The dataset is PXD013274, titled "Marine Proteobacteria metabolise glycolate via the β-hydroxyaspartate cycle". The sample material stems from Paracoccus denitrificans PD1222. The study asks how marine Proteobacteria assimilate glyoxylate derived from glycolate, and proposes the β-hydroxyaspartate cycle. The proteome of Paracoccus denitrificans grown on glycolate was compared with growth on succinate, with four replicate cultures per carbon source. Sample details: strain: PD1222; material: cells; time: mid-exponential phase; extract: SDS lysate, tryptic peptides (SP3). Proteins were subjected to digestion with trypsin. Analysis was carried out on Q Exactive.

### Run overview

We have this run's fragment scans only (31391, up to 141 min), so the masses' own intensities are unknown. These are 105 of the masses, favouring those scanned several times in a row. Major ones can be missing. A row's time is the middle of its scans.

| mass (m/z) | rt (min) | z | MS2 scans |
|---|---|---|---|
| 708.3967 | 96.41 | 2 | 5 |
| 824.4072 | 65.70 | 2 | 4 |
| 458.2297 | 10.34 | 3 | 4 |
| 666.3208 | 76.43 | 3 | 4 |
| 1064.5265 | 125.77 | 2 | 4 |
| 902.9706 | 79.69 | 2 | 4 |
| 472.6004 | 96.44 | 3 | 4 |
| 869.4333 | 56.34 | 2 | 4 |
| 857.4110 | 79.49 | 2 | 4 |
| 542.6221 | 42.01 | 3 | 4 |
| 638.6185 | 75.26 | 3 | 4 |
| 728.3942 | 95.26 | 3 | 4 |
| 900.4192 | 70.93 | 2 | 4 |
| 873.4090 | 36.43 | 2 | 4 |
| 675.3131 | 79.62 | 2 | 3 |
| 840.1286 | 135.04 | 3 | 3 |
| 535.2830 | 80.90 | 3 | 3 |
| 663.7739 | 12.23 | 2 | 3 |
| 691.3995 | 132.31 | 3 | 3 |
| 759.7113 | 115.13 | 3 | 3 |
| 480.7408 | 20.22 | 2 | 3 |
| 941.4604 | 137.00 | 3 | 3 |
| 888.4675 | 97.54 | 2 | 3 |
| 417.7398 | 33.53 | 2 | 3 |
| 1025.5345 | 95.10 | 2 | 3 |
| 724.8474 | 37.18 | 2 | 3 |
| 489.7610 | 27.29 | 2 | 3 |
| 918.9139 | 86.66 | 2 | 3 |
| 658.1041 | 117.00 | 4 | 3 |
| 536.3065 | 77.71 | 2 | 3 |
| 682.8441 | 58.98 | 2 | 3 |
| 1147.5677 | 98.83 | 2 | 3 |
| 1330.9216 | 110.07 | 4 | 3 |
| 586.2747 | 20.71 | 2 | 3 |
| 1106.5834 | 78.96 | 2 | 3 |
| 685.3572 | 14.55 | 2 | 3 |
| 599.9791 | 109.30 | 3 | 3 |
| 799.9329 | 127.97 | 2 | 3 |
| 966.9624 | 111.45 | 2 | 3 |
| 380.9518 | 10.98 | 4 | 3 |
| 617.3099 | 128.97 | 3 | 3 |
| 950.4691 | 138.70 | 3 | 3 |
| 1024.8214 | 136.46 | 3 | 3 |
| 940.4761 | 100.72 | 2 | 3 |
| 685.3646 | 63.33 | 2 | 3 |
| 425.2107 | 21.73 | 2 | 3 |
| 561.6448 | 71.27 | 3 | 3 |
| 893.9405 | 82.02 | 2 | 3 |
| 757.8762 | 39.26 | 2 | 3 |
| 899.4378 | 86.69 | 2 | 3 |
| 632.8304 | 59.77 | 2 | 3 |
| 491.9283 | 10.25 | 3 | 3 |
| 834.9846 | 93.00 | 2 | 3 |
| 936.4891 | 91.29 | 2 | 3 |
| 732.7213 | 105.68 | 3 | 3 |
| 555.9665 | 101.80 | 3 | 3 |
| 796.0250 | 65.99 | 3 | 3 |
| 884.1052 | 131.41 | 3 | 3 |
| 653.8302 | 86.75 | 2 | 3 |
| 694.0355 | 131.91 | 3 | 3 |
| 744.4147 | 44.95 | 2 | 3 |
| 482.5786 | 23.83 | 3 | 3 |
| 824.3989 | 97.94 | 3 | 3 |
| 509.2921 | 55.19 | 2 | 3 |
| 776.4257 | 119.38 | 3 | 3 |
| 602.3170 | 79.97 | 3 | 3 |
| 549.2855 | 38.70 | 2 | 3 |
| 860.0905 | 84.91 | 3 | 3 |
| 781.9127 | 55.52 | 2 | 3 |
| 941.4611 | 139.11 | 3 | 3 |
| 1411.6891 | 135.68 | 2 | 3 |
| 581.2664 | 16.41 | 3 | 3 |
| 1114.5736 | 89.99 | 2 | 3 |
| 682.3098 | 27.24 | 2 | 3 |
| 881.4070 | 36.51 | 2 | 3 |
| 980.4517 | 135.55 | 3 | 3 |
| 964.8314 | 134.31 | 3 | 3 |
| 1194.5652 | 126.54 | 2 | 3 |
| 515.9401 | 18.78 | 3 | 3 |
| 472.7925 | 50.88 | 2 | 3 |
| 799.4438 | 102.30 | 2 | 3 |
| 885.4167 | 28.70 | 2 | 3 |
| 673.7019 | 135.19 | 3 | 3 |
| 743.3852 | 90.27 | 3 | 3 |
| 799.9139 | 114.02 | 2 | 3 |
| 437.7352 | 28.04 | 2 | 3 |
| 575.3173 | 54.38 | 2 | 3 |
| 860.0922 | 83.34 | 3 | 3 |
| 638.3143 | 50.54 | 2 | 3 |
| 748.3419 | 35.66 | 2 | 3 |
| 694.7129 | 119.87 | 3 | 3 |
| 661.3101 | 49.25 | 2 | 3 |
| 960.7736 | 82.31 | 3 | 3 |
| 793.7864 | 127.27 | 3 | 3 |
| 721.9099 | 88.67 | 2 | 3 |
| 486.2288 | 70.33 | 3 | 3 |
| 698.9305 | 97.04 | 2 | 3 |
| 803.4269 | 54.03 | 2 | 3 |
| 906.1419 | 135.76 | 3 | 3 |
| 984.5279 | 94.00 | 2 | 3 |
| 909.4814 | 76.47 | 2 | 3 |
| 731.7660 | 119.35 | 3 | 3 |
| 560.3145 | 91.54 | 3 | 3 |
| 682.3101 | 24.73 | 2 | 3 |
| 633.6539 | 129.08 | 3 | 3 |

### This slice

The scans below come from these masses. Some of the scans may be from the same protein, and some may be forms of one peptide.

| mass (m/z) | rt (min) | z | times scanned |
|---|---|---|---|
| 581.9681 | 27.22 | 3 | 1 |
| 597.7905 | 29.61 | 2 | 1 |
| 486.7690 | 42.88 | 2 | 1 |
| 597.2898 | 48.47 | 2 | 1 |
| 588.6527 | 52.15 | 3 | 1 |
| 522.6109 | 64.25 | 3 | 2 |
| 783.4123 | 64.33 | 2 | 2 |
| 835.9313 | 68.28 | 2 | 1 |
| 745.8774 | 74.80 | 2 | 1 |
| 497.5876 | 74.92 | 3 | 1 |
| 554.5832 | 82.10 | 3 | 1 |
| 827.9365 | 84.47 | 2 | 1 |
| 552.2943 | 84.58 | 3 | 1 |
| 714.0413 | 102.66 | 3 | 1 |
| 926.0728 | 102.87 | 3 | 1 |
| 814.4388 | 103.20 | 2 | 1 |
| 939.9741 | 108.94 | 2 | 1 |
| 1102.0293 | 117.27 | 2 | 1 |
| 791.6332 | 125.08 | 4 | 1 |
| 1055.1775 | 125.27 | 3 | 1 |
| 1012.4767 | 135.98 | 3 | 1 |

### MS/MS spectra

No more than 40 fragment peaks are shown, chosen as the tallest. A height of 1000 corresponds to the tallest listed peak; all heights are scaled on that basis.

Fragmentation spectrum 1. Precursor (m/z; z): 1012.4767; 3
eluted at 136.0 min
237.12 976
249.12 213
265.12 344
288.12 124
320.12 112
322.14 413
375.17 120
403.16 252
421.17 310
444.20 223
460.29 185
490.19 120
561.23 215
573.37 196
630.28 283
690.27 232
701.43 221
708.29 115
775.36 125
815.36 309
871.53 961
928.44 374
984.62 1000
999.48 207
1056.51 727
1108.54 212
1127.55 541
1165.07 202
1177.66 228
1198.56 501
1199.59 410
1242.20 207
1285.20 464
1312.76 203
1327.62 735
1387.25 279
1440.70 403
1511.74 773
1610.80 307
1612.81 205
Rank 1: GDFTSAELTETC(+57.02)LVAIEAAGALNAWC(+57.02)HK (high)
Protein: Glutamyl-tRNA(Gln) amidotransferase subunit A (gatA, A1AZJ4)
Labelled peaks:
444.20 y3
630.28 y4
815.36 y6
928.44 y7
999.48 y8
1056.51 y9
1127.55 y10
1327.62 y12
1440.70 y13
1511.74 y14
1610.80 y15
320.12 b3
421.17 b4
708.29 b7
403.16 b4-H2O
490.19 b5-H2O
561.23 b6-H2O
690.27 b7-H2O
249.12 FT internal
288.12 SAE internal

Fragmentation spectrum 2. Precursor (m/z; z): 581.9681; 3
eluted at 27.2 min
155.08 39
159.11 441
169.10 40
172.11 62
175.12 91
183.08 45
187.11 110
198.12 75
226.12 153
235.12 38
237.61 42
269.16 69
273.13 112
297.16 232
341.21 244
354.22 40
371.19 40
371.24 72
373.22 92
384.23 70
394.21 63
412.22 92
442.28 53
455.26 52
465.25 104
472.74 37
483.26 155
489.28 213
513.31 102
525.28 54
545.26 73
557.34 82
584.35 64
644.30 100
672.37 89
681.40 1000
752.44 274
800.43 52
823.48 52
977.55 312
Rank 1: HGAHAAITNAQDALPTR (fairly high)
Protein: TRAP transporter small permease protein (Pden_4716, A1BB83)
Labelled peaks:
175.12 y1
373.22 y3
557.34 y5
672.37 y6
800.43 y7
237.61 b5^2+
545.26 b6
273.13 b6^2+
472.74 b10^2+
371.19 b8-H2O^2+

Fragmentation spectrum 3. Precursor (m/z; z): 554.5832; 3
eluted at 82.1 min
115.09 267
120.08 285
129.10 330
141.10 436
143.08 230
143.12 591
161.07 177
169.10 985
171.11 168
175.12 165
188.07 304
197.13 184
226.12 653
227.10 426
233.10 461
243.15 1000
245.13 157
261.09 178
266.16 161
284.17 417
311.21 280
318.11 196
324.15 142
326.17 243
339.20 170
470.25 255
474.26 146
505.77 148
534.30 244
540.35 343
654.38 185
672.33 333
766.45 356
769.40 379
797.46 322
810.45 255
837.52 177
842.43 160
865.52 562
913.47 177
Rank 1: MEGMSDEIDALWHK (fairly high)
Protein: Glutamyl-tRNA(Gln) amidotransferase subunit A (gatA, A1AZJ4)
Labelled peaks:
284.17 y2
470.25 y3
654.38 y5
769.40 y6
261.09 b2
318.11 b3
129.10 y1-H2O
266.16 y2-H2O
233.10 a2

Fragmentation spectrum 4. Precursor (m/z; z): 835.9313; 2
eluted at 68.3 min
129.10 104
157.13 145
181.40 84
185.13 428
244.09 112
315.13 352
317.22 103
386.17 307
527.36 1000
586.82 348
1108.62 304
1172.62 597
Rank 1: IAAGDAPAM(+15.99)C(+57.02)GIPLGIK (fairly high)
Protein: Glutamyl-tRNA(Gln) amidotransferase subunit A (gatA, A1AZJ4)
Labelled peaks:
317.22 y3
527.36 y5
1172.62 y11
586.82 y11^2+
185.13 b2
129.10 y1-H2O
1108.62 y11-CH4SO
157.13 a2
244.09 AGD internal
315.13 AAGD internal

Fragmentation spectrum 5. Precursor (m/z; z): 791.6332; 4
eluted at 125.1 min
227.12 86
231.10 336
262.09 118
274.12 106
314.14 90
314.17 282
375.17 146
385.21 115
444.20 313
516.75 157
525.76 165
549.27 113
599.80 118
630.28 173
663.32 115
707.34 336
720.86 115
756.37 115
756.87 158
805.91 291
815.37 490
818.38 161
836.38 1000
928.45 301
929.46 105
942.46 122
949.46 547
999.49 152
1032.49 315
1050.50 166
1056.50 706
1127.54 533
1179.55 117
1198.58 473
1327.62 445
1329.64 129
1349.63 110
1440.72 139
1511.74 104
Compared with scan 1, this peptide measures about 128.10 Da heavier. The peaks in common include scan 1's y6, y7, y8, y9, y10, y12, y13 and y14. Moved by the same mass: scan 1's b4 to 549.27 (b5 here), b7 to 836.38 (b8 here).
Rank 1: KGDFTSAELTETC(+57.02)LVAIEAAGALNAWC(+57.02)HK (high)
Protein: Glutamyl-tRNA(Gln) amidotransferase subunit A (gatA, A1AZJ4)
Labelled peaks:
444.20 y3
630.28 y4
815.37 y6
928.45 y7
999.49 y8
1056.50 y9
1127.54 y10
1198.58 y11
599.80 y11^2+
1327.62 y12
1440.72 y13
720.86 y13^2+
1511.74 y14
756.37 y14^2+
805.91 y15^2+
942.46 y17^2+
549.27 b5
707.34 b7
836.38 b8
949.46 b9
1050.50 b10
525.76 b10^2+
1179.55 b11
1349.63 y25-H2O^2+
818.38 b8-H2O
1032.49 b10-H2O
516.75 b10-H2O^2+
231.10 TE internal
262.09 TC(+57.02) internal
274.12 C(+57.02)L internal
314.17 AEL internal
375.17 TC(+57.02)L internal
385.21 AIEA internal
756.87 y14^2+ M+1

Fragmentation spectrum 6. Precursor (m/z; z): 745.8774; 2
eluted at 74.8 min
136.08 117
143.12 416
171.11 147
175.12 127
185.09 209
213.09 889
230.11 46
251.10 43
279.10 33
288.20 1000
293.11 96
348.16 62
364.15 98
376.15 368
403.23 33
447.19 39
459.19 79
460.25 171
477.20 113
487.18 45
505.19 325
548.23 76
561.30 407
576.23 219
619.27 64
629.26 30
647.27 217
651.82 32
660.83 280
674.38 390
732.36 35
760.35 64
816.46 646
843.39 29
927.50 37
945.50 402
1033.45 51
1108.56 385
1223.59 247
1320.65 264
Rank 1: AVPDYEAALTGDIR (high)
Protein: Glutamyl-tRNA(Gln) amidotransferase subunit A (gatA, A1AZJ4)
Labelled peaks:
175.12 y1
288.20 y2
403.23 y3
460.25 y4
561.30 y5
674.38 y6
816.46 y8
945.50 y9
1108.56 y10
1223.59 y11
1320.65 y12
660.83 y12^2+
171.11 b2
927.50 y9-H2O
651.82 y12-H2O^2+
143.12 a2
185.09 PD-CO internal
213.09 PD internal
251.10 DY-CO internal
279.10 DY internal
293.11 YE internal
364.15 YEA internal
376.15 PDY internal
505.19 PDYE internal
576.23 PDYEA internal
647.27 PDYEAA internal
136.08 imm. Y

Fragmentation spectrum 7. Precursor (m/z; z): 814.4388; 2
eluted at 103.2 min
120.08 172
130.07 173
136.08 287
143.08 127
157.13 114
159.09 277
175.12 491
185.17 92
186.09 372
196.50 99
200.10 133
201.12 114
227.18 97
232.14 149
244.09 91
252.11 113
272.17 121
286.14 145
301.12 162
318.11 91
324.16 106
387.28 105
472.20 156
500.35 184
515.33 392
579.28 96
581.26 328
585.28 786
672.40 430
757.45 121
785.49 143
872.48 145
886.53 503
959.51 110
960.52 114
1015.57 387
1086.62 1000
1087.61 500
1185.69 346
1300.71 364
Rank 1: AAGQDVAETLGDILVR (high)
Protein: 3-hydroxyacyl-CoA dehydrogenase (Pden_4792, A1BBF9)
Labelled peaks:
175.12 y1
387.28 y3
500.35 y4
672.40 y6
785.49 y7
886.53 y8
1015.57 y9
1086.62 y10
1185.69 y11
1300.71 y12
143.08 b2
200.10 b3
186.09 GQ internal
227.18 IL internal
244.09 QD internal
286.14 DVA internal
301.12 GQD internal

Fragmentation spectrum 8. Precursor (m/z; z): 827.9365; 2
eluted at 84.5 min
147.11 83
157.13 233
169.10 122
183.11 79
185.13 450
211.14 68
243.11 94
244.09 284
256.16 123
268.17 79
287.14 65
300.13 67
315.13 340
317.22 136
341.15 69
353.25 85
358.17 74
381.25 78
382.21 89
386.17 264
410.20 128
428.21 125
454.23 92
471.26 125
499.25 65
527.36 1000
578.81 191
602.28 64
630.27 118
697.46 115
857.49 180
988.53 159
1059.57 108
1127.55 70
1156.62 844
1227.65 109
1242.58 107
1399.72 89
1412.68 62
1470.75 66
Against scan 4, this peptide measures about 15.99 Da lighter. Recurring here: that scan's b2, y3 and y5. Shifted by that mass, divided by the ion's charge: that scan's y11 to 1156.62, y11^2+ to 578.81.
Rank 1: IAAGDAPAMC(+57.02)GIPLGIK (high)
Protein: Glutamyl-tRNA(Gln) amidotransferase subunit A (gatA, A1AZJ4)
Labelled peaks:
147.11 y1
317.22 y3
527.36 y5
697.46 y7
857.49 y8
988.53 y9
1059.57 y10
1156.62 y11
578.81 y11^2+
1227.65 y12
1399.72 y14
1470.75 y15
185.13 b2
256.16 b3
428.21 b5
499.25 b6
410.20 b5-H2O
157.13 a2
471.26 a6
169.10 AP internal
211.14 IP internal
244.09 AGD internal
268.17 GIP internal
315.13 AAGD internal
341.15 GDAP internal
381.25 GIPL internal
630.27 PAMC(+57.02)GI internal

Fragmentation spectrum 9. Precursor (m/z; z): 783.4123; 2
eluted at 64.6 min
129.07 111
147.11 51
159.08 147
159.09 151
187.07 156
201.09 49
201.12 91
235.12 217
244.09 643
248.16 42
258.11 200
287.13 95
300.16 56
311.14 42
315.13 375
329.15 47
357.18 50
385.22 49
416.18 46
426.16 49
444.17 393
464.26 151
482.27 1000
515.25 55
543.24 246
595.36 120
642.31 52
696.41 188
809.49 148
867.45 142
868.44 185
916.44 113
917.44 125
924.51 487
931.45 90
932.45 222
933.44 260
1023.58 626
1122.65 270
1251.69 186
Rank 1: DAGAEVVDITLPHTK (high)
Protein: Glutamyl-tRNA(Gln) amidotransferase subunit A (gatA, A1AZJ4)
Labelled peaks:
147.11 y1
248.16 y2
385.22 y3
482.27 y4
595.36 y5
696.41 y6
809.49 y7
924.51 y8
1023.58 y9
1122.65 y10
1251.69 y11
187.07 b2
244.09 b3
315.13 b4
444.17 b5
543.24 b6
642.31 b7
464.26 y4-H2O
426.16 b5-H2O
159.08 a2
287.13 a4
416.18 a5
515.25 a6
129.07 AG internal
201.09 AE internal
235.12 PH internal
258.11 GAE internal
300.16 AEV internal
329.15 AGAE internal
357.18 GAEV internal

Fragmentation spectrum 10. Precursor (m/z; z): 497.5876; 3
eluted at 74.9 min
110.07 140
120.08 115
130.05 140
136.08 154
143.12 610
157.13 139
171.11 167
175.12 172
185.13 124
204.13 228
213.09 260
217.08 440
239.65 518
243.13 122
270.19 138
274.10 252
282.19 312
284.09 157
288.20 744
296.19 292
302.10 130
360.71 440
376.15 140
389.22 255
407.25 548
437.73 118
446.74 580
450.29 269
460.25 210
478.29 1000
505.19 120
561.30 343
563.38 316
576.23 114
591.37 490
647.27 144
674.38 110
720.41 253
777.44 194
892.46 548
The same neutral mass as scan 6, at another charge and at about the same time. Recurring here: that scan's b2, y1, y2, y4, y5 and y6.
Rank 1: AVPDYEAALTGDIR (fairly high)
Protein: Glutamyl-tRNA(Gln) amidotransferase subunit A (gatA, A1AZJ4)
Labelled peaks:
175.12 y1
288.20 y2
460.25 y4
561.30 y5
674.38 y6
171.11 b2
270.19 y2-H2O
143.12 a2
274.10 TGD internal
376.15 PDY internal
505.19 PDYE internal
576.23 PDYEA internal
647.27 PDYEAA internal
136.08 imm. Y

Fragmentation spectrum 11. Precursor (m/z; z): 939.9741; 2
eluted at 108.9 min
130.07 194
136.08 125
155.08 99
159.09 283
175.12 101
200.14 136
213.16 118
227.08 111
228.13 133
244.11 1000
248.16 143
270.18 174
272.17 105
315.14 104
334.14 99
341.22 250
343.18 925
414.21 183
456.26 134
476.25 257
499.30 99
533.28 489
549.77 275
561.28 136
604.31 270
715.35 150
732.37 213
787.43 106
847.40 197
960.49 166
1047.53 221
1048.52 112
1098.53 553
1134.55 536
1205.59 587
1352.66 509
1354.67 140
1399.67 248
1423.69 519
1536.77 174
Rank 1: WGVIAFASSLDQAGPMTK (high)
Protein: Glutamyl-tRNA(Gln) amidotransferase subunit A (gatA, A1AZJ4)
Labelled peaks:
248.16 y2
476.25 y4
533.28 y5
604.31 y6
732.37 y7
847.40 y8
960.49 y9
1047.53 y10
1134.55 y11
1205.59 y12
1352.66 y13
1423.69 y14
1536.77 y15
244.11 b2
343.18 b3
456.26 b4
715.35 y7-NH3
155.08 GP internal
213.16 VI internal
270.18 GVI internal
341.22 GVIA internal
159.09 imm. W

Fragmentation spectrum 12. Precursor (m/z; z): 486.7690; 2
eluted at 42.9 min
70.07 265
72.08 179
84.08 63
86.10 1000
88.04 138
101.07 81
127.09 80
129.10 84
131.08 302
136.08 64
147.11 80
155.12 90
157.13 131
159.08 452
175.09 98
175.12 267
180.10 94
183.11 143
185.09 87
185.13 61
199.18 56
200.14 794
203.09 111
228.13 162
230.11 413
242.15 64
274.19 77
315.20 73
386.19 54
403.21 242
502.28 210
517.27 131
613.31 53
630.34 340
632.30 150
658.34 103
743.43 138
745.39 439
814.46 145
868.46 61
Rank 1: SAALQVPMR (high)
Protein: TRAP transporter small permease protein (Pden_4716, A1BB83)
Labelled peaks:
175.12 y1
403.21 y3
502.28 y4
630.34 y5
743.43 y6
814.46 y7
159.08 b2
230.11 b3
386.19 y3-NH3
613.31 y5-NH3
131.08 a2
157.13 AL-CO internal
185.13 AL internal
200.14 QV-CO internal
228.13 QV internal
242.15 LQ internal
70.07 imm. P
72.08 imm. V
86.10 imm. L/I
101.07 imm. Q

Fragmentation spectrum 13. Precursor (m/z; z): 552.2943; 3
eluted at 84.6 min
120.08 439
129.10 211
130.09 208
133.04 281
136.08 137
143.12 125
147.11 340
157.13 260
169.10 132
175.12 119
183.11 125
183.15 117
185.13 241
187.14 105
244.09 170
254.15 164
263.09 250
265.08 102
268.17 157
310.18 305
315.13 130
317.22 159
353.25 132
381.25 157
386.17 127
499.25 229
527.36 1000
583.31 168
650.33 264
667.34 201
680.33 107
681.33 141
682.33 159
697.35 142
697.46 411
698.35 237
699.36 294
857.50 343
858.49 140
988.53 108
The same neutral mass as scan 8, in a different charge state and at about the same time. Recurring here: scan 8's b2, b6, y1, y3, y5, y7, y8 and y9.
Rank 1: IAAGDAPAMC(+57.02)GIPLGIK (high)
Protein: Glutamyl-tRNA(Gln) amidotransferase subunit A (gatA, A1AZJ4)
Labelled peaks:
147.11 y1
317.22 y3
527.36 y5
697.46 y7
857.50 y8
988.53 y9
185.13 b2
499.25 b6
667.34 b8
129.10 y1-H2O
130.09 y1-NH3
157.13 a2
169.10 AP internal
244.09 AGD internal
268.17 GIP internal
315.13 AAGD internal
381.25 GIPL internal
133.04 imm. C(cam)

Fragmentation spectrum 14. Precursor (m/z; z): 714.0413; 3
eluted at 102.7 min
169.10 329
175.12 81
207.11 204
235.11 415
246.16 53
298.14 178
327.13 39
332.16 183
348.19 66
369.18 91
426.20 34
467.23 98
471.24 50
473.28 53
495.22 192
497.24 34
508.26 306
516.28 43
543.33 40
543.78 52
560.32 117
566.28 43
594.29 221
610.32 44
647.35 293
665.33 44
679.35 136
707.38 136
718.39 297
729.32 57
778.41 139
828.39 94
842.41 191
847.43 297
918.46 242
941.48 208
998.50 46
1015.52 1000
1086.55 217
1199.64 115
Rank 1: YALPAYYVIAPAEASSNLAR (high)
Protein: Glutamyl-tRNA(Gln) amidotransferase subunit A (gatA, A1AZJ4)
Labelled peaks:
175.12 y1
246.16 y2
473.28 y4
560.32 y5
647.35 y6
718.39 y7
847.43 y8
918.46 y9
1015.52 y10
508.26 y10^2+
1086.55 y11
543.78 y11^2+
1199.64 y12
235.11 b2
348.19 b3
516.28 b5
679.35 b6
842.41 b7
941.48 b8
998.50 y10-NH3
207.11 a2
169.10 PA internal
298.14 PAE internal
327.13 YY internal
332.16 PAY internal
369.18 APAE internal
426.20 YYV internal
495.22 PAYY internal
497.24 AYYV internal
594.29 PAYYV internal
707.38 PAYYVI internal

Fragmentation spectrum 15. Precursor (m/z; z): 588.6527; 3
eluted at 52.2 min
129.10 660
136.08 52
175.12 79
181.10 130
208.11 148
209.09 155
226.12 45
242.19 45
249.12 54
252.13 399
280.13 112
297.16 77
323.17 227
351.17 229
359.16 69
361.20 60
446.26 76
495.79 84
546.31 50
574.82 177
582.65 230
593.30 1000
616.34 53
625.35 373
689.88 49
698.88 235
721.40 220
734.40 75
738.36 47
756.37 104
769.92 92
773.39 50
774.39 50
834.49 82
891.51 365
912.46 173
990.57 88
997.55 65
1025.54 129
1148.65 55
Rank 1: QPAAFTGTVGLKPTYGR (high)
Protein: Glutamyl-tRNA(Gln) amidotransferase subunit A (gatA, A1AZJ4)
Labelled peaks:
175.12 y1
593.30 y5
721.40 y6
361.20 y6^2+
834.49 y7
891.51 y8
446.26 y8^2+
990.57 y9
495.79 y9^2+
546.31 y10^2+
1148.65 y11
574.82 y11^2+
625.35 y12^2+
698.88 y13^2+
734.40 y14^2+
769.92 y15^2+
226.12 b2
297.16 b3
616.34 y12-H2O^2+
689.88 y13-H2O^2+
208.11 b2-H2O
209.09 b2-NH3
280.13 b3-NH3
351.17 b4-NH3
756.37 b8-H2O
912.46 b10-H2O
1025.54 b11-H2O
582.65 parent-H2O^3+
242.19 LK internal
249.12 FT internal
136.08 imm. Y

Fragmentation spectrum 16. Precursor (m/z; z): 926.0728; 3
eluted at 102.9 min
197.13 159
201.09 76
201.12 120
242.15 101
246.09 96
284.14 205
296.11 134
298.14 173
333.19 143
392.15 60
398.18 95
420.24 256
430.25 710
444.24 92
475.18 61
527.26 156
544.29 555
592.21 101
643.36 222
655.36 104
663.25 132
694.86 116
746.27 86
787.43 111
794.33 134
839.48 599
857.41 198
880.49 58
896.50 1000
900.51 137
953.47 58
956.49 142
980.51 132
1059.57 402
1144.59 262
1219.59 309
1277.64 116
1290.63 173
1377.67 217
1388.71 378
Rank 1: LSMDEFAMGSSNESAC(+57.02)YGPVVNPWK (high)
Protein: Glutamyl-tRNA(Gln) amidotransferase subunit A (gatA, A1AZJ4)
Labelled peaks:
333.19 y2
430.25 y3
544.29 y4
643.36 y5
839.48 y7
420.24 y7^2+
896.50 y8
1059.57 y9
1219.59 y10
1290.63 y11
1377.67 y12
201.12 b2
794.33 b7
527.26 y4-NH3
197.13 PV internal
284.14 PW internal
392.15 DEF internal
398.18 NPW internal

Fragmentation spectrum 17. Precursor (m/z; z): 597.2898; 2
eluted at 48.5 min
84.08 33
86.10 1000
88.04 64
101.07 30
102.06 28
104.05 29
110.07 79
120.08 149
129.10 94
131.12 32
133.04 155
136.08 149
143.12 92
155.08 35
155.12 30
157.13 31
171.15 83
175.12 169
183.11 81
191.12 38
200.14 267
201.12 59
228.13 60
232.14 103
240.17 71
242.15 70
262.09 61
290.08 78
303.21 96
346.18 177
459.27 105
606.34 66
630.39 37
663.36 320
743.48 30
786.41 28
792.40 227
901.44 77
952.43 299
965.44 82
Rank 1: AGIC(+57.02)EGFIGNR (high)
Protein: 3-hydroxyacyl-CoA dehydrogenase (Pden_4792, A1BBF9)
Labelled peaks:
175.12 y1
346.18 y3
459.27 y4
606.34 y5
663.36 y6
792.40 y7
952.43 y8
242.15 b3
101.07 a2
262.09 C(+57.02)E-CO internal
290.08 C(+57.02)E internal
86.10 imm. L/I
102.06 imm. E
120.08 imm. F
133.04 imm. C(cam)

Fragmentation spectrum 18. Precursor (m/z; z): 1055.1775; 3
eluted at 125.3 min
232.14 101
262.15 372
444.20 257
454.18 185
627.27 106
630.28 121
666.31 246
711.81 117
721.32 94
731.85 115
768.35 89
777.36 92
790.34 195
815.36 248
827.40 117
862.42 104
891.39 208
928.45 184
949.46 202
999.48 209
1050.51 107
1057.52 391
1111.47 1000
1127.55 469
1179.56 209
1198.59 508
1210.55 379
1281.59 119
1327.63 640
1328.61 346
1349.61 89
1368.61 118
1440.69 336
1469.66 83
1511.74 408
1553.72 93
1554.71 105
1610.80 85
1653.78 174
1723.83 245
The same neutral mass as scan 5, in a different charge state and at about the same time. Recurring here: that scan's y6, y7, y8, y10, y11, y12, y13 and y14.
Rank 1: KGDFTSAELTETC(+57.02)LVAIEAAGALNAWC(+57.02)HK (high)
Protein: Glutamyl-tRNA(Gln) amidotransferase subunit A (gatA, A1AZJ4)
Labelled peaks:
444.20 y3
630.28 y4
815.36 y6
928.45 y7
999.48 y8
1127.55 y10
1198.59 y11
1327.63 y12
1440.69 y13
1511.74 y14
1610.80 y15
1057.52 y19^2+
949.46 b9
1050.51 b10
1179.56 b11
1553.72 b14
777.36 b14^2+
1723.83 b16
862.42 b16^2+
711.81 b13-H2O^2+
768.35 b14-H2O^2+
1554.71 b14 M+1

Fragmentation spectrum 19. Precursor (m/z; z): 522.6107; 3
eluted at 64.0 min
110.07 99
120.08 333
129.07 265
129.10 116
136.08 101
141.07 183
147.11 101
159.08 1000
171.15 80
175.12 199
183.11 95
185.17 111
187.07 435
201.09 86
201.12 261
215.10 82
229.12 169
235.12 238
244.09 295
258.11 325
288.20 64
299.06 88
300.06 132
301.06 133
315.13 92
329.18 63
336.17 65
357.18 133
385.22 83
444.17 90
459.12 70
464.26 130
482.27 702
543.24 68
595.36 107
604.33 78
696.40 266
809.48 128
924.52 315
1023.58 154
Same neutral mass as scan 9, in a different charge state. Recurring here: scan 9's y1, y3, y4, y5, y6, y7, y8 and y9.
Rank 1: DAGAEVVDITLPHTK (high)
Protein: Glutamyl-tRNA(Gln) amidotransferase subunit A (gatA, A1AZJ4)
Labelled peaks:
147.11 y1
385.22 y3
482.27 y4
595.36 y5
696.40 y6
809.48 y7
924.52 y8
1023.58 y9
187.07 b2
244.09 b3
315.13 b4
444.17 b5
543.24 b6
129.10 y1-H2O
464.26 y4-H2O
159.08 a2
129.07 AG internal
201.09 AE internal
201.12 EV-CO internal
215.10 VD internal
229.12 EV internal
235.12 PH internal
258.11 GAE internal
336.17 PHT internal
357.18 GAEV internal
110.07 imm. H

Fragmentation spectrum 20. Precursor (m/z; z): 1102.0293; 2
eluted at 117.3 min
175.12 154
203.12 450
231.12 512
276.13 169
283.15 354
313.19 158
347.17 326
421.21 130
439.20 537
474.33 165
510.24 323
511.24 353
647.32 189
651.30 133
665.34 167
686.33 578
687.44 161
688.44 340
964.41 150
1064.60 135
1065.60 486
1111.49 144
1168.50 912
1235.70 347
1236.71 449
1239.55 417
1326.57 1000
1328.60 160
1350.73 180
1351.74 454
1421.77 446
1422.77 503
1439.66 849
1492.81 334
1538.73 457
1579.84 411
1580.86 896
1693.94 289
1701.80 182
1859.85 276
Rank 1: VMIGTYVLSAGFYDAYYNR (high)
Protein: Glutamyl-tRNA(Gln) amidotransferase subunit A (gatA, A1AZJ4)
Labelled peaks:
175.12 y1
686.33 y5
964.41 y7
1111.49 y8
1168.50 y9
1239.55 y10
1326.57 y11
1439.66 y12
1538.73 y13
1701.80 y14
1859.85 y16
231.12 b2
665.34 b6
647.32 b6-H2O
203.12 a2
276.13 AGF internal
421.21 GTYV internal
439.20 AGFY internal

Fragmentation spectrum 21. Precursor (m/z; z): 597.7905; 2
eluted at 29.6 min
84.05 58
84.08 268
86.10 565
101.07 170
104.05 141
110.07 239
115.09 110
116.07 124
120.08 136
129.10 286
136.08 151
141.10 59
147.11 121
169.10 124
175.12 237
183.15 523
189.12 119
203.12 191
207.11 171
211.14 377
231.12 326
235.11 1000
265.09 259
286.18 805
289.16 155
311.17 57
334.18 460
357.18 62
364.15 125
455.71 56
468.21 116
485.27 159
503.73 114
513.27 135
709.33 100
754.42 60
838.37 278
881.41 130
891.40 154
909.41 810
Rank 1: AGLQHSDEAPLG (fairly high)
Protein: TRAP transporter small permease protein (Pden_4716, A1BB83)
Labelled peaks:
189.12 y2
286.18 y3
709.33 b7
838.37 b8
909.41 b9
503.73 b10^2+
468.21 y9-H2O^2+
891.40 b9-H2O
101.07 a2
881.41 a9
84.05 imm. E-H2O
86.10 imm. L/I
110.07 imm. H

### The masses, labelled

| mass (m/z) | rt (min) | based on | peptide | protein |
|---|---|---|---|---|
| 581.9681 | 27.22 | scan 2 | HGAHAAITNAQDALPTR | TRAP transporter small permease protein (A1BB83) |
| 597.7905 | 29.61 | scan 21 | AGLQHSDEAPLG | TRAP transporter small permease protein (A1BB83) |
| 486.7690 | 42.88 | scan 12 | SAALQVPMR | TRAP transporter small permease protein (A1BB83) |
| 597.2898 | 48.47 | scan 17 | AGIC(+57.02)EGFIGNR | 3-hydroxyacyl-CoA dehydrogenase (A1BBF9) |
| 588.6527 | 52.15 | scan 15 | QPAAFTGTVGLKPTYGR | gatA |
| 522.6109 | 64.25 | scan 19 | DAGAEVVDITLPHTK | gatA |
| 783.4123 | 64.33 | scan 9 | DAGAEVVDITLPHTK | gatA |
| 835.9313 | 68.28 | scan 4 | IAAGDAPAM(+15.99)C(+57.02)GIPLGIK | gatA |
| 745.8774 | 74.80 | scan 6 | AVPDYEAALTGDIR | gatA |
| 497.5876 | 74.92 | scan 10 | AVPDYEAALTGDIR | gatA |
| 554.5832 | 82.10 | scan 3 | MEGMSDEIDALWHK | gatA |
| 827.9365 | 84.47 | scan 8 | IAAGDAPAMC(+57.02)GIPLGIK | gatA |
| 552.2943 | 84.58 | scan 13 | IAAGDAPAMC(+57.02)GIPLGIK | gatA |
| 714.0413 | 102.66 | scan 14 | YALPAYYVIAPAEASSNLAR | gatA |
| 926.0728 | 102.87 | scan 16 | LSMDEFAMGSSNESAC(+57.02)YGPVVNPWK | gatA |
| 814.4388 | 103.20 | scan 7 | AAGQDVAETLGDILVR | 3-hydroxyacyl-CoA dehydrogenase (A1BBF9) |
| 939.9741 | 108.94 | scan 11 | WGVIAFASSLDQAGPMTK | gatA |
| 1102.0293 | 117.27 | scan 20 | VMIGTYVLSAGFYDAYYNR | gatA |
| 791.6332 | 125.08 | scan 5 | KGDFTSAELTETC(+57.02)LVAIEAAGALNAWC(+57.02)HK | gatA |
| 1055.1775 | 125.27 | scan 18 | KGDFTSAELTETC(+57.02)LVAIEAAGALNAWC(+57.02)HK | gatA |
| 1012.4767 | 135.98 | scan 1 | GDFTSAELTETC(+57.02)LVAIEAAGALNAWC(+57.02)HK | gatA |

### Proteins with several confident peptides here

- Scans 1, 3, 4, 5, 6, 8, 9, 10, 11, 13, 14, 15, 16, 18, 19 and 20: 11 peptides of Glutamyl-tRNA(Gln) amidotransferase subunit A (gatA, A1AZJ4). These scans cover residues 18-46, 62-78, 121-145, 183-199, 203-220, 246-259, 271-284, 291-325 and 363-381 of its 493 residues.
- Scans 2, 12 and 21: 3 peptides of TRAP transporter small permease protein (Pden_4716, A1BB83). These scans cover residues 66-82, 118-126 and 153-164 of its 164 residues.
- Scans 7 and 17: 2 peptides of 3-hydroxyacyl-CoA dehydrogenase (Pden_4792, A1BBF9). These scans cover residues 466-476 and 532-547 of its 646 residues.